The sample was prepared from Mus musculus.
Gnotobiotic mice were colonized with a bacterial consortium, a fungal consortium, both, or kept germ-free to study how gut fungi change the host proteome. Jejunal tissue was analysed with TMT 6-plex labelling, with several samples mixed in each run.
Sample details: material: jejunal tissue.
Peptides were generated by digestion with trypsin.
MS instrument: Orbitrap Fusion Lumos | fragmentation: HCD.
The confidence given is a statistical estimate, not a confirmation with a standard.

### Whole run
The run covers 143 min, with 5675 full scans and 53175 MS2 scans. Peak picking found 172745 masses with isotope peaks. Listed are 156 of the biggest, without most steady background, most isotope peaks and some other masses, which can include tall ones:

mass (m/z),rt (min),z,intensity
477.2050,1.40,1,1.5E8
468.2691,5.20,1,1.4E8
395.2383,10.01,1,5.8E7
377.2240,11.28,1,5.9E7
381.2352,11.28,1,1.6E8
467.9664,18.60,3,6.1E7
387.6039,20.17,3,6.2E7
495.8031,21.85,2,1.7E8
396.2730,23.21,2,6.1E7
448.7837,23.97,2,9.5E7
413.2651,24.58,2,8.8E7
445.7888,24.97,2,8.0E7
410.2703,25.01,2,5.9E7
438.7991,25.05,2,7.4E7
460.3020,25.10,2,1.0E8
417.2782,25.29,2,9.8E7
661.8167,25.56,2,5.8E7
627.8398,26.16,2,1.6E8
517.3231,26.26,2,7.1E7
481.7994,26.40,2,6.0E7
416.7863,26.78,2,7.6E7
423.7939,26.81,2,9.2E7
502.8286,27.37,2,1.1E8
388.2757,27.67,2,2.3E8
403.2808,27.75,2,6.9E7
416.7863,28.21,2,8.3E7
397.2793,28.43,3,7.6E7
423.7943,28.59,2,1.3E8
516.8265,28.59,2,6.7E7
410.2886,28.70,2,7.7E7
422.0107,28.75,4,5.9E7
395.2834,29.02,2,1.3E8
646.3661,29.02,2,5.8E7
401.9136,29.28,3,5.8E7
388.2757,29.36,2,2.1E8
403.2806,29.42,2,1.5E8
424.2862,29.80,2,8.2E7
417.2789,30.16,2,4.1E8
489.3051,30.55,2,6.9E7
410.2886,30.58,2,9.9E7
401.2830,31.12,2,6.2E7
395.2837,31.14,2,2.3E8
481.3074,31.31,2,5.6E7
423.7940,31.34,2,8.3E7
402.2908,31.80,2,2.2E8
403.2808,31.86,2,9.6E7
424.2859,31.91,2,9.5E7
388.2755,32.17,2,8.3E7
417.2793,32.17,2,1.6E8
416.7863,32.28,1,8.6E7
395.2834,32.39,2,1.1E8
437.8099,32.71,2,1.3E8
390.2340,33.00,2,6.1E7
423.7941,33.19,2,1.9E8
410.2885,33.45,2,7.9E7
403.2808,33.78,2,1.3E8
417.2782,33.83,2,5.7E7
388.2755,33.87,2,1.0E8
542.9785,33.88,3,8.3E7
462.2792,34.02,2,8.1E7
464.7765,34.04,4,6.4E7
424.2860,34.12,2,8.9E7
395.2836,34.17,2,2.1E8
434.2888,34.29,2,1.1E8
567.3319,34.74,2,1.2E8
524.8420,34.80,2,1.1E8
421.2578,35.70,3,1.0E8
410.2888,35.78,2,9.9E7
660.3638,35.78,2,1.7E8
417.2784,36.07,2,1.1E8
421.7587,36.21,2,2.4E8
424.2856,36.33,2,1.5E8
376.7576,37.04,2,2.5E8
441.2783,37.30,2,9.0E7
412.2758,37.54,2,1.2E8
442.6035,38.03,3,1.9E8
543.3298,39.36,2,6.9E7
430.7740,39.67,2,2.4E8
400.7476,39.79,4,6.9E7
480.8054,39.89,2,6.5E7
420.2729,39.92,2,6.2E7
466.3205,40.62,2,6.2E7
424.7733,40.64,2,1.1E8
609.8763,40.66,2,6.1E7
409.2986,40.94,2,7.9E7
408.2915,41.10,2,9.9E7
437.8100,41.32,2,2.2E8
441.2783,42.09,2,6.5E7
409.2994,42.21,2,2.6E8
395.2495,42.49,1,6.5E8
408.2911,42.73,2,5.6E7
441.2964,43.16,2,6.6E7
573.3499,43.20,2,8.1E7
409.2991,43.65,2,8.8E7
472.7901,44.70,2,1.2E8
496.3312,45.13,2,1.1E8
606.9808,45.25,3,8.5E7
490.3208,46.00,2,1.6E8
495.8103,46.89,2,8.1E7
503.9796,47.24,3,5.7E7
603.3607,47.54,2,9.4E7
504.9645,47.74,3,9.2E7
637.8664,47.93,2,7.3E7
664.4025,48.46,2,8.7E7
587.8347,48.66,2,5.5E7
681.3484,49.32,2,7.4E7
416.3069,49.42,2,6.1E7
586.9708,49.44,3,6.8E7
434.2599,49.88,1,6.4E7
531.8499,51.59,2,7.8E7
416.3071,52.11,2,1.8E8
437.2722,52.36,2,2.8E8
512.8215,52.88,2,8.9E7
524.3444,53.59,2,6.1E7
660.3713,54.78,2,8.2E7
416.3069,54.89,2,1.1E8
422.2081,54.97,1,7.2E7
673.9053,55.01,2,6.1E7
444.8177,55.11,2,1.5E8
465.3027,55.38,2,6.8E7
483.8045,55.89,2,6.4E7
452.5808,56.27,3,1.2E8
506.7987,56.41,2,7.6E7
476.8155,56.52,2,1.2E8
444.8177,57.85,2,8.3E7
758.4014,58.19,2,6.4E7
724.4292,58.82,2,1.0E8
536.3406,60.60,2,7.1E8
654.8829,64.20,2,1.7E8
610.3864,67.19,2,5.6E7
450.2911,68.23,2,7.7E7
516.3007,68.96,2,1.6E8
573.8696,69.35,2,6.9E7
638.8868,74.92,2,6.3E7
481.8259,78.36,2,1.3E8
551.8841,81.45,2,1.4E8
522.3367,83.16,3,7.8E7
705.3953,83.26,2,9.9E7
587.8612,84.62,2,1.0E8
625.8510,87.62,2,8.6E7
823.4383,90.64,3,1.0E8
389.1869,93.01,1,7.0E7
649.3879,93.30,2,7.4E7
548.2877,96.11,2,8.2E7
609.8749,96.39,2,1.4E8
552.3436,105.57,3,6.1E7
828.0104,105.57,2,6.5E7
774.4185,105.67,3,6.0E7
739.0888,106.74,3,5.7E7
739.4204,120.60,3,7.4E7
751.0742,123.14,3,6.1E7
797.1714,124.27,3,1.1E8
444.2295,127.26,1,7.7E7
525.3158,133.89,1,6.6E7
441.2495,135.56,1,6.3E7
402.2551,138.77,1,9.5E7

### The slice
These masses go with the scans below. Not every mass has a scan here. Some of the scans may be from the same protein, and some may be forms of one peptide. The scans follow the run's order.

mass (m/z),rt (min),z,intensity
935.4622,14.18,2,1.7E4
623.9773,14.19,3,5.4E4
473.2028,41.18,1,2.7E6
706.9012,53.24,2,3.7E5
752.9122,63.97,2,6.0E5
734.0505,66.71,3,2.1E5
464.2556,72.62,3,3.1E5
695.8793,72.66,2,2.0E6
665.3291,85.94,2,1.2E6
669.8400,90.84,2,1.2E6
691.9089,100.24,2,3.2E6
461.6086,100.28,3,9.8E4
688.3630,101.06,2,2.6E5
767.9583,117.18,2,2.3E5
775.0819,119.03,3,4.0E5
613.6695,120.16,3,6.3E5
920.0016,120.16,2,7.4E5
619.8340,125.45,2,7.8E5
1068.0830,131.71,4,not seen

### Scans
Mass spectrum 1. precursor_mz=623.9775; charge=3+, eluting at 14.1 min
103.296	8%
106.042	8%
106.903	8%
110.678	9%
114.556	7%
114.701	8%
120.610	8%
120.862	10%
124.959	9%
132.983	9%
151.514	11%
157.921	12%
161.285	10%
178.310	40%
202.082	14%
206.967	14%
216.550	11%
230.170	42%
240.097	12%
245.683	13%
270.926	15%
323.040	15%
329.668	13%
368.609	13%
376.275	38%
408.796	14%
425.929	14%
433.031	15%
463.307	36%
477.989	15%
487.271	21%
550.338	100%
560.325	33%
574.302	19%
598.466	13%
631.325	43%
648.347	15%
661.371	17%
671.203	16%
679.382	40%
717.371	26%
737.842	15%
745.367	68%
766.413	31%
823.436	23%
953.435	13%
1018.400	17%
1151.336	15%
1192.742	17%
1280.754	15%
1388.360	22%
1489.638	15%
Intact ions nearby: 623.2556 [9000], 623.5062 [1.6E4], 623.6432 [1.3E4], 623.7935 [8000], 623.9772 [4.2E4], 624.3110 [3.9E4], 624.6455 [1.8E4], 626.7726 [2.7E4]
Assignments:
202.082 NS internal
230.170 whole tag
376.275 y_1+
463.307 y_2+
487.271 b_2+
550.338 y_3+
574.302 b_3+
631.325 b_4+
661.371 y_4-H2O+
679.382 y_4+
717.371 a_5+
745.367 b_5+
766.413 y_5+
823.436 y_6+
Call: (+229.16)-EQSGNSTNGSESSK(+229.16) (confidence 0.99)
From: Trans-acting transcription factor 1 (Sp1, G3X8Q0)

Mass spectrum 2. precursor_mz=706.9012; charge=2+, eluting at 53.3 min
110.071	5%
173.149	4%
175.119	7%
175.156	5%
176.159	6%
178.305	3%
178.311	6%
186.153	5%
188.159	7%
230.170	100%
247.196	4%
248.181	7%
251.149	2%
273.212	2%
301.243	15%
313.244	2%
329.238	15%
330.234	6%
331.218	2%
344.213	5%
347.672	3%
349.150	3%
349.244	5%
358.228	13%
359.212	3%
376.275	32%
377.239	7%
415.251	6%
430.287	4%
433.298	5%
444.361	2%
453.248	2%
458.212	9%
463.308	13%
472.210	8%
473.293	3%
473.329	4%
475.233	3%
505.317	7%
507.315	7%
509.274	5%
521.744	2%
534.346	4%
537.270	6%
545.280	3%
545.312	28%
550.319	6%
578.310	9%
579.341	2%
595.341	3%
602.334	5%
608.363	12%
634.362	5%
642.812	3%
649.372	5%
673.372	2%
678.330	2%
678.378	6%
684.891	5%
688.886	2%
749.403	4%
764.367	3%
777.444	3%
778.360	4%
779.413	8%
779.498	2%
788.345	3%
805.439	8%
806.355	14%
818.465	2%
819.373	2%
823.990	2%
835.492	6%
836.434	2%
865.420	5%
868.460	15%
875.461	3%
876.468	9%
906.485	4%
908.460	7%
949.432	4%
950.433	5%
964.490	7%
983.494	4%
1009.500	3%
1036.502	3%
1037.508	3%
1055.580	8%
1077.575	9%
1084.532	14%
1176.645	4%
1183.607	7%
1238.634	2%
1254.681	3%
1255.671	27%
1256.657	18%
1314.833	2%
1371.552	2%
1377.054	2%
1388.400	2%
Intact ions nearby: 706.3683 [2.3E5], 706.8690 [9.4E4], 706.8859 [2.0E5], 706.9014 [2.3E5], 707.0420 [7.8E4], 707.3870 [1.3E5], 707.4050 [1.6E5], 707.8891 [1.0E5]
Assignments:
230.170 whole tag
330.234 a_1+
358.228 b_1+
376.275 y_1+
415.251 b_2+
507.315 y_2+
550.319 a_3+
578.310 b_3+
608.363 y_3+
777.444 a_5+
805.439 b_5+
818.465 y_5-NH3+
835.492 y_5+
906.485 b_6+
1055.580 y_7+
Call: (+229.16)-QGYQVTMK(+229.16) (confidence 0.98)
From: Ornithine transcarbamylase, mitochondrial (Otc, P11725)

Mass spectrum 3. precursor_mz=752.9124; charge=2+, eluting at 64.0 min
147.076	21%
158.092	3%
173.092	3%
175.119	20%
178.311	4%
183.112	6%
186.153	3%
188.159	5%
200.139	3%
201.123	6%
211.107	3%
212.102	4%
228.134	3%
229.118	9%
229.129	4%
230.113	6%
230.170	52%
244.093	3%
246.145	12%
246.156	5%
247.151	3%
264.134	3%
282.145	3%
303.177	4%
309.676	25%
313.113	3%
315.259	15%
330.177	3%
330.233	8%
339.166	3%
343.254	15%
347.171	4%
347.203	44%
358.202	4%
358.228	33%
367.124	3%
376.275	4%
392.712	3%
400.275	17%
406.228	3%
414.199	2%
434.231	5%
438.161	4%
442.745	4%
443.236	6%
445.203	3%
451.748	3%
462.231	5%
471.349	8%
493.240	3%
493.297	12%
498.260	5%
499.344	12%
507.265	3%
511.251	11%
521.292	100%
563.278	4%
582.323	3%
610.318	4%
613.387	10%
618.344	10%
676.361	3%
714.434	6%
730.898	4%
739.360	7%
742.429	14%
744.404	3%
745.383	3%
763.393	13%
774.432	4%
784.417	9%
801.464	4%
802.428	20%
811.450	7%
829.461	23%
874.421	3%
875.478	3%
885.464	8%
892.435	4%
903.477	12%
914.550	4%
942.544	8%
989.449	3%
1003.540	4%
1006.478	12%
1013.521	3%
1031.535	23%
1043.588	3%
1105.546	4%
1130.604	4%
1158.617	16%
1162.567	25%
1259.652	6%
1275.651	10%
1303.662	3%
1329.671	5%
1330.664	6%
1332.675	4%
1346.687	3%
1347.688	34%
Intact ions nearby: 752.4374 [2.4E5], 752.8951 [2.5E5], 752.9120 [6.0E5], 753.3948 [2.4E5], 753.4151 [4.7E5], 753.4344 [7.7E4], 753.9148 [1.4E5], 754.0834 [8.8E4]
Assignments:
158.092 y_1-NH3+
175.119 y_1+
229.129 y_2-NH3+
230.170 whole tag
246.156 y_2+
315.259 a_1+
330.177 y_3-NH3+
343.254 b_1+
347.203 y_3+
400.275 b_2+
445.203 y_4-NH3+
462.231 y_4+
471.349 a_3+
499.344 b_3+
563.278 y_5+
613.387 b_4+
676.361 y_6+
714.434 a_5+
742.429 b_5+
744.404 parent-NH3++
745.383 y_7-H2O+
763.393 y_7+
801.464 a_6+
811.450 b_6-H2O+
829.461 b_6+
874.421 y_8-H2O+
892.435 y_8+
914.550 a_7+
942.544 b_7+
989.449 y_9-NH3+
1006.478 y_9+
1043.588 b_8+
1105.546 y_10+
1158.617 b_9+
1162.567 y_11+
Call: (+229.16)-LGVNESLTDTAR (confidence 0.99)
From: Ornithine transcarbamylase, mitochondrial (Otc, P11725)

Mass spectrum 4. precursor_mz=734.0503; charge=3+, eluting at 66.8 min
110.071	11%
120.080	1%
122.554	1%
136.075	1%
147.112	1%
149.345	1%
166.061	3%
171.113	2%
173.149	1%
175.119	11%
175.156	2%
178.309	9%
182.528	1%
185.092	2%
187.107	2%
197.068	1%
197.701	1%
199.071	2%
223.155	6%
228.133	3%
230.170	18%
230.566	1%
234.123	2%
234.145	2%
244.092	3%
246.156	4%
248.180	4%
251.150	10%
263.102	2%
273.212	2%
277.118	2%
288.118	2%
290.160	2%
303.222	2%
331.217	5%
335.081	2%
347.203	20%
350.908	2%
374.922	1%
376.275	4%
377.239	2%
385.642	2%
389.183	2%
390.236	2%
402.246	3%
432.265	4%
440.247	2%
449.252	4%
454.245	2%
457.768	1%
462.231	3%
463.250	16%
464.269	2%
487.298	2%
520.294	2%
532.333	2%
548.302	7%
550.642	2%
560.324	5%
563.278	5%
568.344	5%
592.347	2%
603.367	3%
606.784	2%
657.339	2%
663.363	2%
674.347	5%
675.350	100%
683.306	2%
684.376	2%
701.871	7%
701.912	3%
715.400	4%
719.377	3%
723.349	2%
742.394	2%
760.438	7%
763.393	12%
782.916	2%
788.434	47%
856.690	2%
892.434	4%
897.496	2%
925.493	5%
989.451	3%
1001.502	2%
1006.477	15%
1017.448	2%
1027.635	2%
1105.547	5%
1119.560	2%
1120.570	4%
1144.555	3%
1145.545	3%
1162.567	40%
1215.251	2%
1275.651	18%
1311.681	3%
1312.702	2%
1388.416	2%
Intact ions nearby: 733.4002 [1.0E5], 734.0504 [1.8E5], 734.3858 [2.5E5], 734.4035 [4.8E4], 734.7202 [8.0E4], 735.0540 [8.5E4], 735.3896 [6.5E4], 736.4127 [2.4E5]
Compared with scan 3, this peptide measures about 695.32 Da heavier. Shared peaks include that scan's y_3+, y_4+, y_5+, y_7+, y_8+, y_9+, y_10+ and y_11+.
Assignments:
110.071 H immonium
171.113 LG internal
175.119 y_1+
223.155 IH-CO internal
230.170 whole tag
244.092 QD internal
246.156 y_2+
251.150 IH internal
288.118 DTA internal
303.222 a_1+
331.217 b_1+
347.203 y_3+
432.265 b_2+
454.245 b_6-H2O++
462.231 y_4+
463.250 b_6++
532.333 a_3+
548.302 b_8++
560.324 b_3+
563.278 y_5+
657.339 b_4-H2O+
675.350 b_4+
719.377 b_11++
760.438 a_5+
763.393 y_7+
788.434 b_5+
892.434 y_8+
897.496 a_6+
925.493 b_6+
989.451 y_9-NH3+
1006.477 y_9+
1105.547 y_10+
1144.555 y_11-H2O+
1145.545 y_11-NH3+
1162.567 y_11+
1275.651 y_12+
Call: (+229.16)-TTQDIHLGVNESLTDTAR (confidence 0.99)
From: Ornithine transcarbamylase, mitochondrial (Otc, P11725)

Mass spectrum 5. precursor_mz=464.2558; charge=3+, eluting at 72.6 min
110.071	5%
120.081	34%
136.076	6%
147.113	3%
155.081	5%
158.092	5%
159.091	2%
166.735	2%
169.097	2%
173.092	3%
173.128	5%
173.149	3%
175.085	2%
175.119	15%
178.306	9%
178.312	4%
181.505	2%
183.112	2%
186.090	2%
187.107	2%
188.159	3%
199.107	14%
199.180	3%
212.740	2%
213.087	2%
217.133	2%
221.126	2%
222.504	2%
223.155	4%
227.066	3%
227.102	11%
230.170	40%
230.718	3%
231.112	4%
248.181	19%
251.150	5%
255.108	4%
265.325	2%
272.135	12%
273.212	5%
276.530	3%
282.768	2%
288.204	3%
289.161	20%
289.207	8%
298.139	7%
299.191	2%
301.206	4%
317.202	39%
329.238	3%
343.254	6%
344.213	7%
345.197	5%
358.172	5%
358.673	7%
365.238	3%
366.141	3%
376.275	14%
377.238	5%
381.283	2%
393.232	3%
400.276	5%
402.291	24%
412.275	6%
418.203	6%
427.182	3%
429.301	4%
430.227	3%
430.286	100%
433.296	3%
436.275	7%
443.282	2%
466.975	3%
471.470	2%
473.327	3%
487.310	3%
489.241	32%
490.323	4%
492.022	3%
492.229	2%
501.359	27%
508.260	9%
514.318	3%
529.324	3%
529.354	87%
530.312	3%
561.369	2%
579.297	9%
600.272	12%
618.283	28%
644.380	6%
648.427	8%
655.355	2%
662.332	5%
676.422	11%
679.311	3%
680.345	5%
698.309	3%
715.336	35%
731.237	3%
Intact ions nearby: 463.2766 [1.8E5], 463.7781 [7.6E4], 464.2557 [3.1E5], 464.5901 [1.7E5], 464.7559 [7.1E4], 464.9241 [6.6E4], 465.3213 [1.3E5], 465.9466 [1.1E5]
Assignments:
120.081 F immonium
158.092 y_1-NH3+
175.119 y_1+
199.107 PE-CO internal
227.102 PE internal
230.170 whole tag
272.135 y_2-NH3+
289.161 y_2+
289.207 a_1+
298.139 PEA internal
317.202 b_1+
358.172 y_6++
402.291 a_2+
412.275 b_2-H2O+
418.203 y_3+
427.182 PEAE internal
430.286 b_2+
489.241 y_4+
501.359 a_3+
529.354 b_3+
600.272 y_5-H2O+
618.283 y_5+
648.427 a_4+
676.422 b_4+
698.309 y_6-NH3+
715.336 y_6+
Call: (+229.16)-SLVFPEAENR (confidence 0.99)
From: Ornithine transcarbamylase, mitochondrial (Otc, P11725)

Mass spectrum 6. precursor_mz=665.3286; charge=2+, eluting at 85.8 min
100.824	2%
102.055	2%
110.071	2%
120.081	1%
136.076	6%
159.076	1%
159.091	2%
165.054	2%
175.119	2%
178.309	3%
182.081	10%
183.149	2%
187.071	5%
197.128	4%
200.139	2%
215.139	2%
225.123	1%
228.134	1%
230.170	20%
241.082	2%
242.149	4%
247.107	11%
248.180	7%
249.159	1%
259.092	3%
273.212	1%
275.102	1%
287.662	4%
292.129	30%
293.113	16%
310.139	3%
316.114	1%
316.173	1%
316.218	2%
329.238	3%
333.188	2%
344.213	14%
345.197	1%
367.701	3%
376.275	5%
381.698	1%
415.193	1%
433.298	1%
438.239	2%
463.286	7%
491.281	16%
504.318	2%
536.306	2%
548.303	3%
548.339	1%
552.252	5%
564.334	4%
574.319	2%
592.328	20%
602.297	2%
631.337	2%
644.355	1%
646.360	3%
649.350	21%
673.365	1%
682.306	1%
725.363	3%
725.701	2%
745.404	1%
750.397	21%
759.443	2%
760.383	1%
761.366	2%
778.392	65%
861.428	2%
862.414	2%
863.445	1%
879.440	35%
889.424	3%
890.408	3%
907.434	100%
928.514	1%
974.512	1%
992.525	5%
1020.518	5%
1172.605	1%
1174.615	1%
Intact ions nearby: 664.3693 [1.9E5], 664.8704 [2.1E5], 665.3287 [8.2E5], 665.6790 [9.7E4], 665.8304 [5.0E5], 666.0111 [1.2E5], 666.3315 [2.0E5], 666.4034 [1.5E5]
Assignments:
102.055 E immonium
120.081 F immonium
136.076 Y immonium
159.076 TG internal
182.081 y_1+
187.071 GE internal
230.170 whole tag
241.082 EE-H2O internal
242.149 IQ internal
259.092 EE internal
292.129 y_2-H2O+
293.113 y_2-NH3+
310.139 y_2+
316.114 GEE internal
316.218 a_1+
344.213 b_1+
463.286 a_2+
491.281 b_2+
564.334 a_3+
574.319 b_3-H2O+
592.328 b_3+
631.337 b_4-H2O+
649.350 b_4+
750.397 a_5+
760.383 b_5-H2O+
761.366 b_5-NH3+
778.392 b_5+
879.440 a_6+
889.424 b_6-H2O+
890.408 b_6-NH3+
907.434 b_6+
992.525 a_7+
1020.518 b_7+
Call: (+229.16)-NFTGEEIQY (confidence 0.99)
From: Ornithine transcarbamylase, mitochondrial (Otc, P11725)

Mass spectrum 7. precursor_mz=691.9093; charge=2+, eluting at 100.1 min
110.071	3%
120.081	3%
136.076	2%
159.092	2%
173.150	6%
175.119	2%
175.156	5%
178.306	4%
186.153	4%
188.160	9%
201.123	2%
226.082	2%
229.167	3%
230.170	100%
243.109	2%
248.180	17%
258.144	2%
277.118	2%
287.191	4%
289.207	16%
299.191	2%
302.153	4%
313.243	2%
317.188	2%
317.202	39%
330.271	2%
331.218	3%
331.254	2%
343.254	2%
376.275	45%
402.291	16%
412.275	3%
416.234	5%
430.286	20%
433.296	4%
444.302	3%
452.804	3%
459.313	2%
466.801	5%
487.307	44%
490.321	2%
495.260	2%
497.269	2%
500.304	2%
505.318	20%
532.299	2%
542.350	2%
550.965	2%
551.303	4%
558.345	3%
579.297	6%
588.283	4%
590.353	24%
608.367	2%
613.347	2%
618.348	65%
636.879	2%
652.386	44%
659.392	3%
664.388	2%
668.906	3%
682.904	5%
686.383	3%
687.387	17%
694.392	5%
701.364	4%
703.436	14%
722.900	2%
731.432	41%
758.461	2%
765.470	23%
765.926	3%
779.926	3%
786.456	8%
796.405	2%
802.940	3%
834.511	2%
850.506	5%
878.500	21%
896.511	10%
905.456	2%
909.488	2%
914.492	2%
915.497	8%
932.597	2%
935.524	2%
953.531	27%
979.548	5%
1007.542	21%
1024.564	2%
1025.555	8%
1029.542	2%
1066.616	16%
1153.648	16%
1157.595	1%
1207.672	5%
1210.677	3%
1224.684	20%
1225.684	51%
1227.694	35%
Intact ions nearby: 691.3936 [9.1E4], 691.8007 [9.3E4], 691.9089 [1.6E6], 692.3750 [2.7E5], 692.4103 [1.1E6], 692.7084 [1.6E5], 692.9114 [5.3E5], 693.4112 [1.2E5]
Assignments:
120.081 F immonium
230.170 whole tag
277.118 FE internal
289.207 a_1+
302.153 LGM internal
317.202 b_1+
376.275 y_1+
402.291 a_2+
412.275 b_2-H2O+
430.286 b_2+
459.313 a_3+
487.307 b_3+
505.318 y_2+
590.353 a_4+
618.348 b_4+
652.386 y_3+
682.904 parent-H2O++
703.436 a_5+
731.432 b_5+
765.470 y_4+
850.506 a_6+
878.500 b_6+
896.511 y_5+
935.524 y_6-H2O+
953.531 y_6+
979.548 a_7+
1007.542 b_7+
1066.616 y_7+
Call: (+229.16)-SLGMIFEK(+229.16) (confidence 0.99)
From: Ornithine transcarbamylase, mitochondrial (Otc, P11725)

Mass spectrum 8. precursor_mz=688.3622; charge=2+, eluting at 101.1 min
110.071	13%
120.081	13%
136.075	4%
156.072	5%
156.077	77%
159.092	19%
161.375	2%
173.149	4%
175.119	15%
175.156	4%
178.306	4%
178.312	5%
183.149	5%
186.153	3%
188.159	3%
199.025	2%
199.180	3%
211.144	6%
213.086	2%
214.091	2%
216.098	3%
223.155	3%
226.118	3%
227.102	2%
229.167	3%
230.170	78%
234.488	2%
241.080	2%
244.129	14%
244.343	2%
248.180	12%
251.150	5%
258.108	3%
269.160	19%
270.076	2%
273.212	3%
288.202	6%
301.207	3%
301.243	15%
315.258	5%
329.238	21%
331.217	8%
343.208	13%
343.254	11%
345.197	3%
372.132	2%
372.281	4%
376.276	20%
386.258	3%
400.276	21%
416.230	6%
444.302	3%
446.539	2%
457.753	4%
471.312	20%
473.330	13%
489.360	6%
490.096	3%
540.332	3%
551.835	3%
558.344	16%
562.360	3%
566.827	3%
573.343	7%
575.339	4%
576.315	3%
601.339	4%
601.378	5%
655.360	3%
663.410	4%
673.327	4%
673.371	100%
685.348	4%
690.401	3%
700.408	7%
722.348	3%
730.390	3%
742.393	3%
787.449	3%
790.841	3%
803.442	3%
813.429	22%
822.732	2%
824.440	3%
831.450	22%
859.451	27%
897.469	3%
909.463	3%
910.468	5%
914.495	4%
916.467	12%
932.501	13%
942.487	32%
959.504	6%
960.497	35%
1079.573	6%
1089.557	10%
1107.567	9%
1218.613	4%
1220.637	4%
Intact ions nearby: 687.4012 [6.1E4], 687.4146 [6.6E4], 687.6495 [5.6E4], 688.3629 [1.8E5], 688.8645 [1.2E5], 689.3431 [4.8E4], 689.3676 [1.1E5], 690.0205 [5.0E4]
Assignments:
110.071 H immonium
120.081 F immonium
156.077 y_1+
159.092 W immonium
230.170 whole tag
251.150 y_2-H2O+
269.160 y_2+
301.243 a_1+
329.238 b_1+
372.281 a_2+
400.276 b_2+
416.230 y_3+
471.312 b_3+
540.332 b_4-H2O+
558.344 b_4+
655.360 b_5-H2O+
673.371 b_5+
685.348 y_5-H2O+
831.450 a_6+
859.451 b_6+
932.501 a_7+
942.487 b_7-H2O+
960.497 b_7+
1079.573 a_8+
1089.557 b_8-H2O+
1107.567 b_8+
Call: (+229.16)-VAASDWTFLH (confidence 0.99)
From: Ornithine transcarbamylase, mitochondrial (Otc, P11725)

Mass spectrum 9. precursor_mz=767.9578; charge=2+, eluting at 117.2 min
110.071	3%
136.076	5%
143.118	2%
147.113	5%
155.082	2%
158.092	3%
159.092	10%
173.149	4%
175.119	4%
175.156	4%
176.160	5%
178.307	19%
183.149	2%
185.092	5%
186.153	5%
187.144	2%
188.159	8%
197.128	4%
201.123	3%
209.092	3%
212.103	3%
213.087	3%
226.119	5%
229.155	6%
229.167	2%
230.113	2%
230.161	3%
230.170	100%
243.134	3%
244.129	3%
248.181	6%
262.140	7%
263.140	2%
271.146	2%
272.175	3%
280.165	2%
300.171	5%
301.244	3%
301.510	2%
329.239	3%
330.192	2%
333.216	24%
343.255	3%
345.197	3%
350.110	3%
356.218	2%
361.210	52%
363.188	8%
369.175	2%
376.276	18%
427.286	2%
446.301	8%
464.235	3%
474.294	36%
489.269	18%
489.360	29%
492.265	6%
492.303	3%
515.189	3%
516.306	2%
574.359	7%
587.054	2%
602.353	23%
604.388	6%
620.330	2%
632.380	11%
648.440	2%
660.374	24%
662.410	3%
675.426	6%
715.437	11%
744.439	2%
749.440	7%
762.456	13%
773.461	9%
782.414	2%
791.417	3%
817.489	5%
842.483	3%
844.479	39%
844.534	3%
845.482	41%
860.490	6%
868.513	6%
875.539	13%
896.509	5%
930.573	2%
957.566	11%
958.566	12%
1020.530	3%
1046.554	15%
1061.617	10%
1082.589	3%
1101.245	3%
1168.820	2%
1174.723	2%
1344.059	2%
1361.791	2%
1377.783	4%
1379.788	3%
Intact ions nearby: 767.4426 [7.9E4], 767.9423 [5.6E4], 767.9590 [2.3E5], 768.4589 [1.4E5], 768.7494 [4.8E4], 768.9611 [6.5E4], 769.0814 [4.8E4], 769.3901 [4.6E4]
Assignments:
159.092 W immonium
230.170 whole tag
333.216 a_1+
361.210 b_1+
376.276 y_1+
446.301 a_2+
474.294 b_2+
489.360 y_2+
604.388 y_3+
632.380 a_3+
660.374 b_3+
675.426 y_4+
744.439 y_5-H2O+
762.456 y_5+
773.461 b_4+
842.483 b_5-H2O+
860.490 b_5+
875.539 y_6+
1046.554 b_7+
1061.617 y_7+
Call: (+229.16)-MLWLSADLK(+229.16) (confidence 0.99)
From: Ornithine transcarbamylase, mitochondrial (Otc, P11725)

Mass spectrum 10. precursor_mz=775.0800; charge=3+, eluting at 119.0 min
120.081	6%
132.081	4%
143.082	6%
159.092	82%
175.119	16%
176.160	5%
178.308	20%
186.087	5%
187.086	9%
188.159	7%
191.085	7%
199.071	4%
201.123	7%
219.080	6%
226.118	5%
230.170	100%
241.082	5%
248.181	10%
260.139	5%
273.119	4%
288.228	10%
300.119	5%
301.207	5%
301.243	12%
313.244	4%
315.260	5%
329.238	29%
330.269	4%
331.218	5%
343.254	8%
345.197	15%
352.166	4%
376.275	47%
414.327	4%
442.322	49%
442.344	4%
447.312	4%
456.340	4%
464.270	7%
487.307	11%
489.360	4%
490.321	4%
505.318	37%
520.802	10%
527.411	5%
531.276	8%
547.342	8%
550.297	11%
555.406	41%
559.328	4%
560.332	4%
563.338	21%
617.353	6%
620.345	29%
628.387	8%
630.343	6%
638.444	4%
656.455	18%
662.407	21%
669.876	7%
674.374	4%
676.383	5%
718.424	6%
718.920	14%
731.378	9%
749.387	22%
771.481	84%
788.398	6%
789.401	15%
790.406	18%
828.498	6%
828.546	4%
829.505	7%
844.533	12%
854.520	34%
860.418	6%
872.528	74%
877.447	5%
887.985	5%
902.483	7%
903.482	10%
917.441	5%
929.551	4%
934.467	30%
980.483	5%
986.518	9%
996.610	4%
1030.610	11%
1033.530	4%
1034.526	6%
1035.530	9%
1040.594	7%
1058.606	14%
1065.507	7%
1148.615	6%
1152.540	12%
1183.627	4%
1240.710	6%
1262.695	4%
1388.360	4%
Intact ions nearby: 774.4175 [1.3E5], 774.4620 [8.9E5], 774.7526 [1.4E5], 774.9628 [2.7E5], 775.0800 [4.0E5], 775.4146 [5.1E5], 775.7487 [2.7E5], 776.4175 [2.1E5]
Assignments:
159.092 W immonium
186.087 GQ internal
191.085 SM-CO internal
201.123 IS internal
219.080 SM internal
230.170 whole tag
301.243 a_1+
329.238 b_1+
376.275 y_1+
414.327 a_2+
442.322 b_2+
487.307 y_2-H2O+
505.318 y_2+
527.411 a_3+
555.406 b_3+
620.345 y_3+
638.444 b_4-H2O+
656.455 b_4+
731.378 y_4-H2O+
749.387 y_4+
771.481 b_5+
844.533 a_6+
854.520 b_6-H2O+
860.418 y_5-NH3+
872.528 b_6+
877.447 y_5+
917.441 y_6-NH3+
934.467 y_6+
1030.610 a_7+
1040.594 b_7-H2O+
1058.606 b_7+
1065.507 y_7+
1152.540 y_8+
1240.710 b_9-H2O+
Call: (+229.16)-VLITDTWISMGQEDEK(+229.16) (confidence 0.99)
From: Ornithine transcarbamylase, mitochondrial (Otc, P11725)

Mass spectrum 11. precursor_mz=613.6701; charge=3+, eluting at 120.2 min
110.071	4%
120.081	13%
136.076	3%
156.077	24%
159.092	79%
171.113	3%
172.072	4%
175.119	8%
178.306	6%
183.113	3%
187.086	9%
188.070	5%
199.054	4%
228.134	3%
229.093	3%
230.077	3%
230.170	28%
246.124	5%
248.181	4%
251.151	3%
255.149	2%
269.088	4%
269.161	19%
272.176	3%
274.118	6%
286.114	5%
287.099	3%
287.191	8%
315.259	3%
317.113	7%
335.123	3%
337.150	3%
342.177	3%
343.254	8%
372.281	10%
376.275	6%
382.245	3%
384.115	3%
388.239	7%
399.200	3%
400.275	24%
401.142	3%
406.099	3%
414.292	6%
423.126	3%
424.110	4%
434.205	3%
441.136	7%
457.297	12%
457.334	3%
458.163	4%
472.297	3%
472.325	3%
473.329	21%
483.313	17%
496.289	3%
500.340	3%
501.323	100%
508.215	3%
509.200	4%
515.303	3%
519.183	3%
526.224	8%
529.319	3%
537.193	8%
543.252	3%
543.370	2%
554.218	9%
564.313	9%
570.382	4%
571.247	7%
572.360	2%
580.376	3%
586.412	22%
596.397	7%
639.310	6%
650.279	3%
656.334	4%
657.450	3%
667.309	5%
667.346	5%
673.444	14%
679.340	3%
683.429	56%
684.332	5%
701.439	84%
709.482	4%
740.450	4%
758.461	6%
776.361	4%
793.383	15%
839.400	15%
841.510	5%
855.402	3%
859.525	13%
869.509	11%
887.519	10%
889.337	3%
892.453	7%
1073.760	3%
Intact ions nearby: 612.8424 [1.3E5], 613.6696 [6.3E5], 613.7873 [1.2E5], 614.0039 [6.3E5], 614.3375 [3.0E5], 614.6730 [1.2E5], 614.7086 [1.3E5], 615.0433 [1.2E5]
Assignments:
110.071 H immonium
156.077 y_1+
159.092 W immonium
171.113 IG internal
172.072 GN internal
228.134 NI internal
229.093 NN internal
230.077 GDG internal
230.170 whole tag
246.124 SW-CO internal
251.151 y_2-H2O+
269.161 y_2+
274.118 SW internal
286.114 GNN internal
287.099 DGN internal
287.191 b_1+
342.177 NNI internal
372.281 a_2+
382.245 y_3+
399.200 GNNI internal
400.275 b_2+
401.142 DGNN internal
473.329 a_3+
483.313 b_3-H2O+
496.289 y_4+
501.323 b_3+
596.397 b_4-H2O+
667.346 y_6+
673.444 a_5+
683.429 b_5-H2O+
701.439 b_5+
839.400 y_8+
859.525 a_6+
869.509 b_6-H2O+
887.519 b_6+
Call: (+229.16)-GLTLSWIGDGNNILH (confidence 0.99)
From: Ornithine transcarbamylase, mitochondrial (Otc, P11725)

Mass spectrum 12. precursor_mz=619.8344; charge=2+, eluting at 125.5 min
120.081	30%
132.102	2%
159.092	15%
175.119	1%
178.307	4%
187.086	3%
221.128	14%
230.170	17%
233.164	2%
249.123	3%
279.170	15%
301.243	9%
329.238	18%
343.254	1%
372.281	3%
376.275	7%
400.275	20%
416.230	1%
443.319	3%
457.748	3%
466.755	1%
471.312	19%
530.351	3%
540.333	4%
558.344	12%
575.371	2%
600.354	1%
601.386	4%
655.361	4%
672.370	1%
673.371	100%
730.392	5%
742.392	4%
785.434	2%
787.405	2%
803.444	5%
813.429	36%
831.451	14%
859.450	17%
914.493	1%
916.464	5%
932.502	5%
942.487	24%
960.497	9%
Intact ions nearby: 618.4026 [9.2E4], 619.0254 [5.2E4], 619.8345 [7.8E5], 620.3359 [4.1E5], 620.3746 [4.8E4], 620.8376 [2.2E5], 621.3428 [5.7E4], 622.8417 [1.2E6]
Relative to scan 8, the neutral mass is about 137.06 Da lighter. The peaks in common include scan 8's b_1+, b_2+, b_3+, b_4+, b_5+, b_6+ and b_7+. Shifted by that mass: that scan's y_2+ to 132.102 (y_1+ here), y_3+ to 279.170 (y_2+ here).
Assignments:
120.081 F immonium
132.102 y_1+
159.092 W immonium
221.128 TF-CO internal
230.170 whole tag
249.123 TF internal
279.170 y_2+
301.243 a_1+
329.238 b_1+
372.281 a_2+
400.275 b_2+
443.319 a_3+
471.312 b_3+
530.351 a_4+
540.333 b_4-H2O+
558.344 b_4+
655.361 b_5-H2O+
673.371 b_5+
831.451 a_6+
859.450 b_6+
932.502 a_7+
942.487 b_7-H2O+
960.497 b_7+
Call: (+229.16)-VAASDWTFL (confidence 0.99)
From: Ornithine transcarbamylase, mitochondrial (Otc, P11725)

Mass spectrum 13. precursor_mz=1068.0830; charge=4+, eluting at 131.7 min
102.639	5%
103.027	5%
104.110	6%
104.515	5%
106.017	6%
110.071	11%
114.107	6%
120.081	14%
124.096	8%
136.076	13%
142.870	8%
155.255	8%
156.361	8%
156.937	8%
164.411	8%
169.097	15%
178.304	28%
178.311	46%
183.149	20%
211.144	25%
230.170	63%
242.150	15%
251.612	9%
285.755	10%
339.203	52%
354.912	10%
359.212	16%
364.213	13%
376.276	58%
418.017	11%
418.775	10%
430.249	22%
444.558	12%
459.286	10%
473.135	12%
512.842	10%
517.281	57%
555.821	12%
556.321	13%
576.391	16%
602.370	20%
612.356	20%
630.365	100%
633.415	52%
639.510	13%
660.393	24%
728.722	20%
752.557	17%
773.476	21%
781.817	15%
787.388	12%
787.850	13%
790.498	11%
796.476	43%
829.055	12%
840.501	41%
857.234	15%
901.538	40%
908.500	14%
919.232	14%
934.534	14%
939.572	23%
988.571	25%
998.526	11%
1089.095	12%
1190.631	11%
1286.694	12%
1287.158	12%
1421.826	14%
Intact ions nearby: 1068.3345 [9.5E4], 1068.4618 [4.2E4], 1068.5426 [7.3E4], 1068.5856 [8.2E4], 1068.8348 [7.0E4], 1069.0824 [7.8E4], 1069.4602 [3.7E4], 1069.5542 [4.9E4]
Assignments:
110.071 H immonium
136.076 Y immonium
230.170 whole tag
339.203 PIQ internal
359.212 b_1+
376.276 y_1+
430.249 b_2+
517.281 b_3+
576.391 y_3+
602.370 a_4+
612.356 b_4-H2O+
630.365 b_4+
633.415 y_4+
796.476 y_5+
840.501 b_6+
939.572 b_7+
1089.095 b_18++
1190.631 y_8+
1286.694 y_9-NH3+
Call: (+229.16)-EASIPIVNGLSDLYHPIQILADYLTLQEHYGSLK(+229.16) (confidence 0.90)
From: Ornithine transcarbamylase, mitochondrial (Otc, P11725)

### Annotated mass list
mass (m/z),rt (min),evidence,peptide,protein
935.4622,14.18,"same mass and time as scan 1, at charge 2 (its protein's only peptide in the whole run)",(+229.16)-EQSGNSTNGSESSK(+229.16),Sp1 (rests on one peptide)
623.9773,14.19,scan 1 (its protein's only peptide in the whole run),(+229.16)-EQSGNSTNGSESSK(+229.16),Sp1 (rests on one peptide)
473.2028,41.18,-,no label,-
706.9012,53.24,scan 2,(+229.16)-QGYQVTMK(+229.16),Otc
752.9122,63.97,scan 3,(+229.16)-LGVNESLTDTAR,Otc
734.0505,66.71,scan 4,(+229.16)-TTQDIHLGVNESLTDTAR,Otc
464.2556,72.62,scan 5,(+229.16)-SLVFPEAENR,Otc
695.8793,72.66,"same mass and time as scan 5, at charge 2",(+229.16)-SLVFPEAENR,Otc
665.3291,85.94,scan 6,(+229.16)-NFTGEEIQY,Otc
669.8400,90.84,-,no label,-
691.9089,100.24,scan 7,(+229.16)-SLGMIFEK(+229.16),Otc
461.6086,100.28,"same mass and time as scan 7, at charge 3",(+229.16)-SLGMIFEK(+229.16),Otc
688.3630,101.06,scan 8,(+229.16)-VAASDWTFLH,Otc
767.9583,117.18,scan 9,(+229.16)-MLWLSADLK(+229.16),Otc
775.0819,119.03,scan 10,(+229.16)-VLITDTWISMGQEDEK(+229.16),Otc
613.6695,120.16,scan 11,(+229.16)-GLTLSWIGDGNNILH,Otc
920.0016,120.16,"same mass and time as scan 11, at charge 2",(+229.16)-GLTLSWIGDGNNILH,Otc
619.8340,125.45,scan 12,(+229.16)-VAASDWTFL,Otc
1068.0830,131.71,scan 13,(+229.16)-EASIPIVNGLSDLYHPIQILADYLTLQEHYGSLK(+229.16),Otc

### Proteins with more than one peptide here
- Scans 2, 3, 4, 5, 6, 7, 8, 9, 10, 11, 12 and 13: 12 peptides of Ornithine transcarbamylase, mitochondrial (Otc, P11725). These scans cover residues 47-64, 81-88, 112-129, 154-202, 259-274, 282-289, 293-302 and 321-330 of its 354 residues.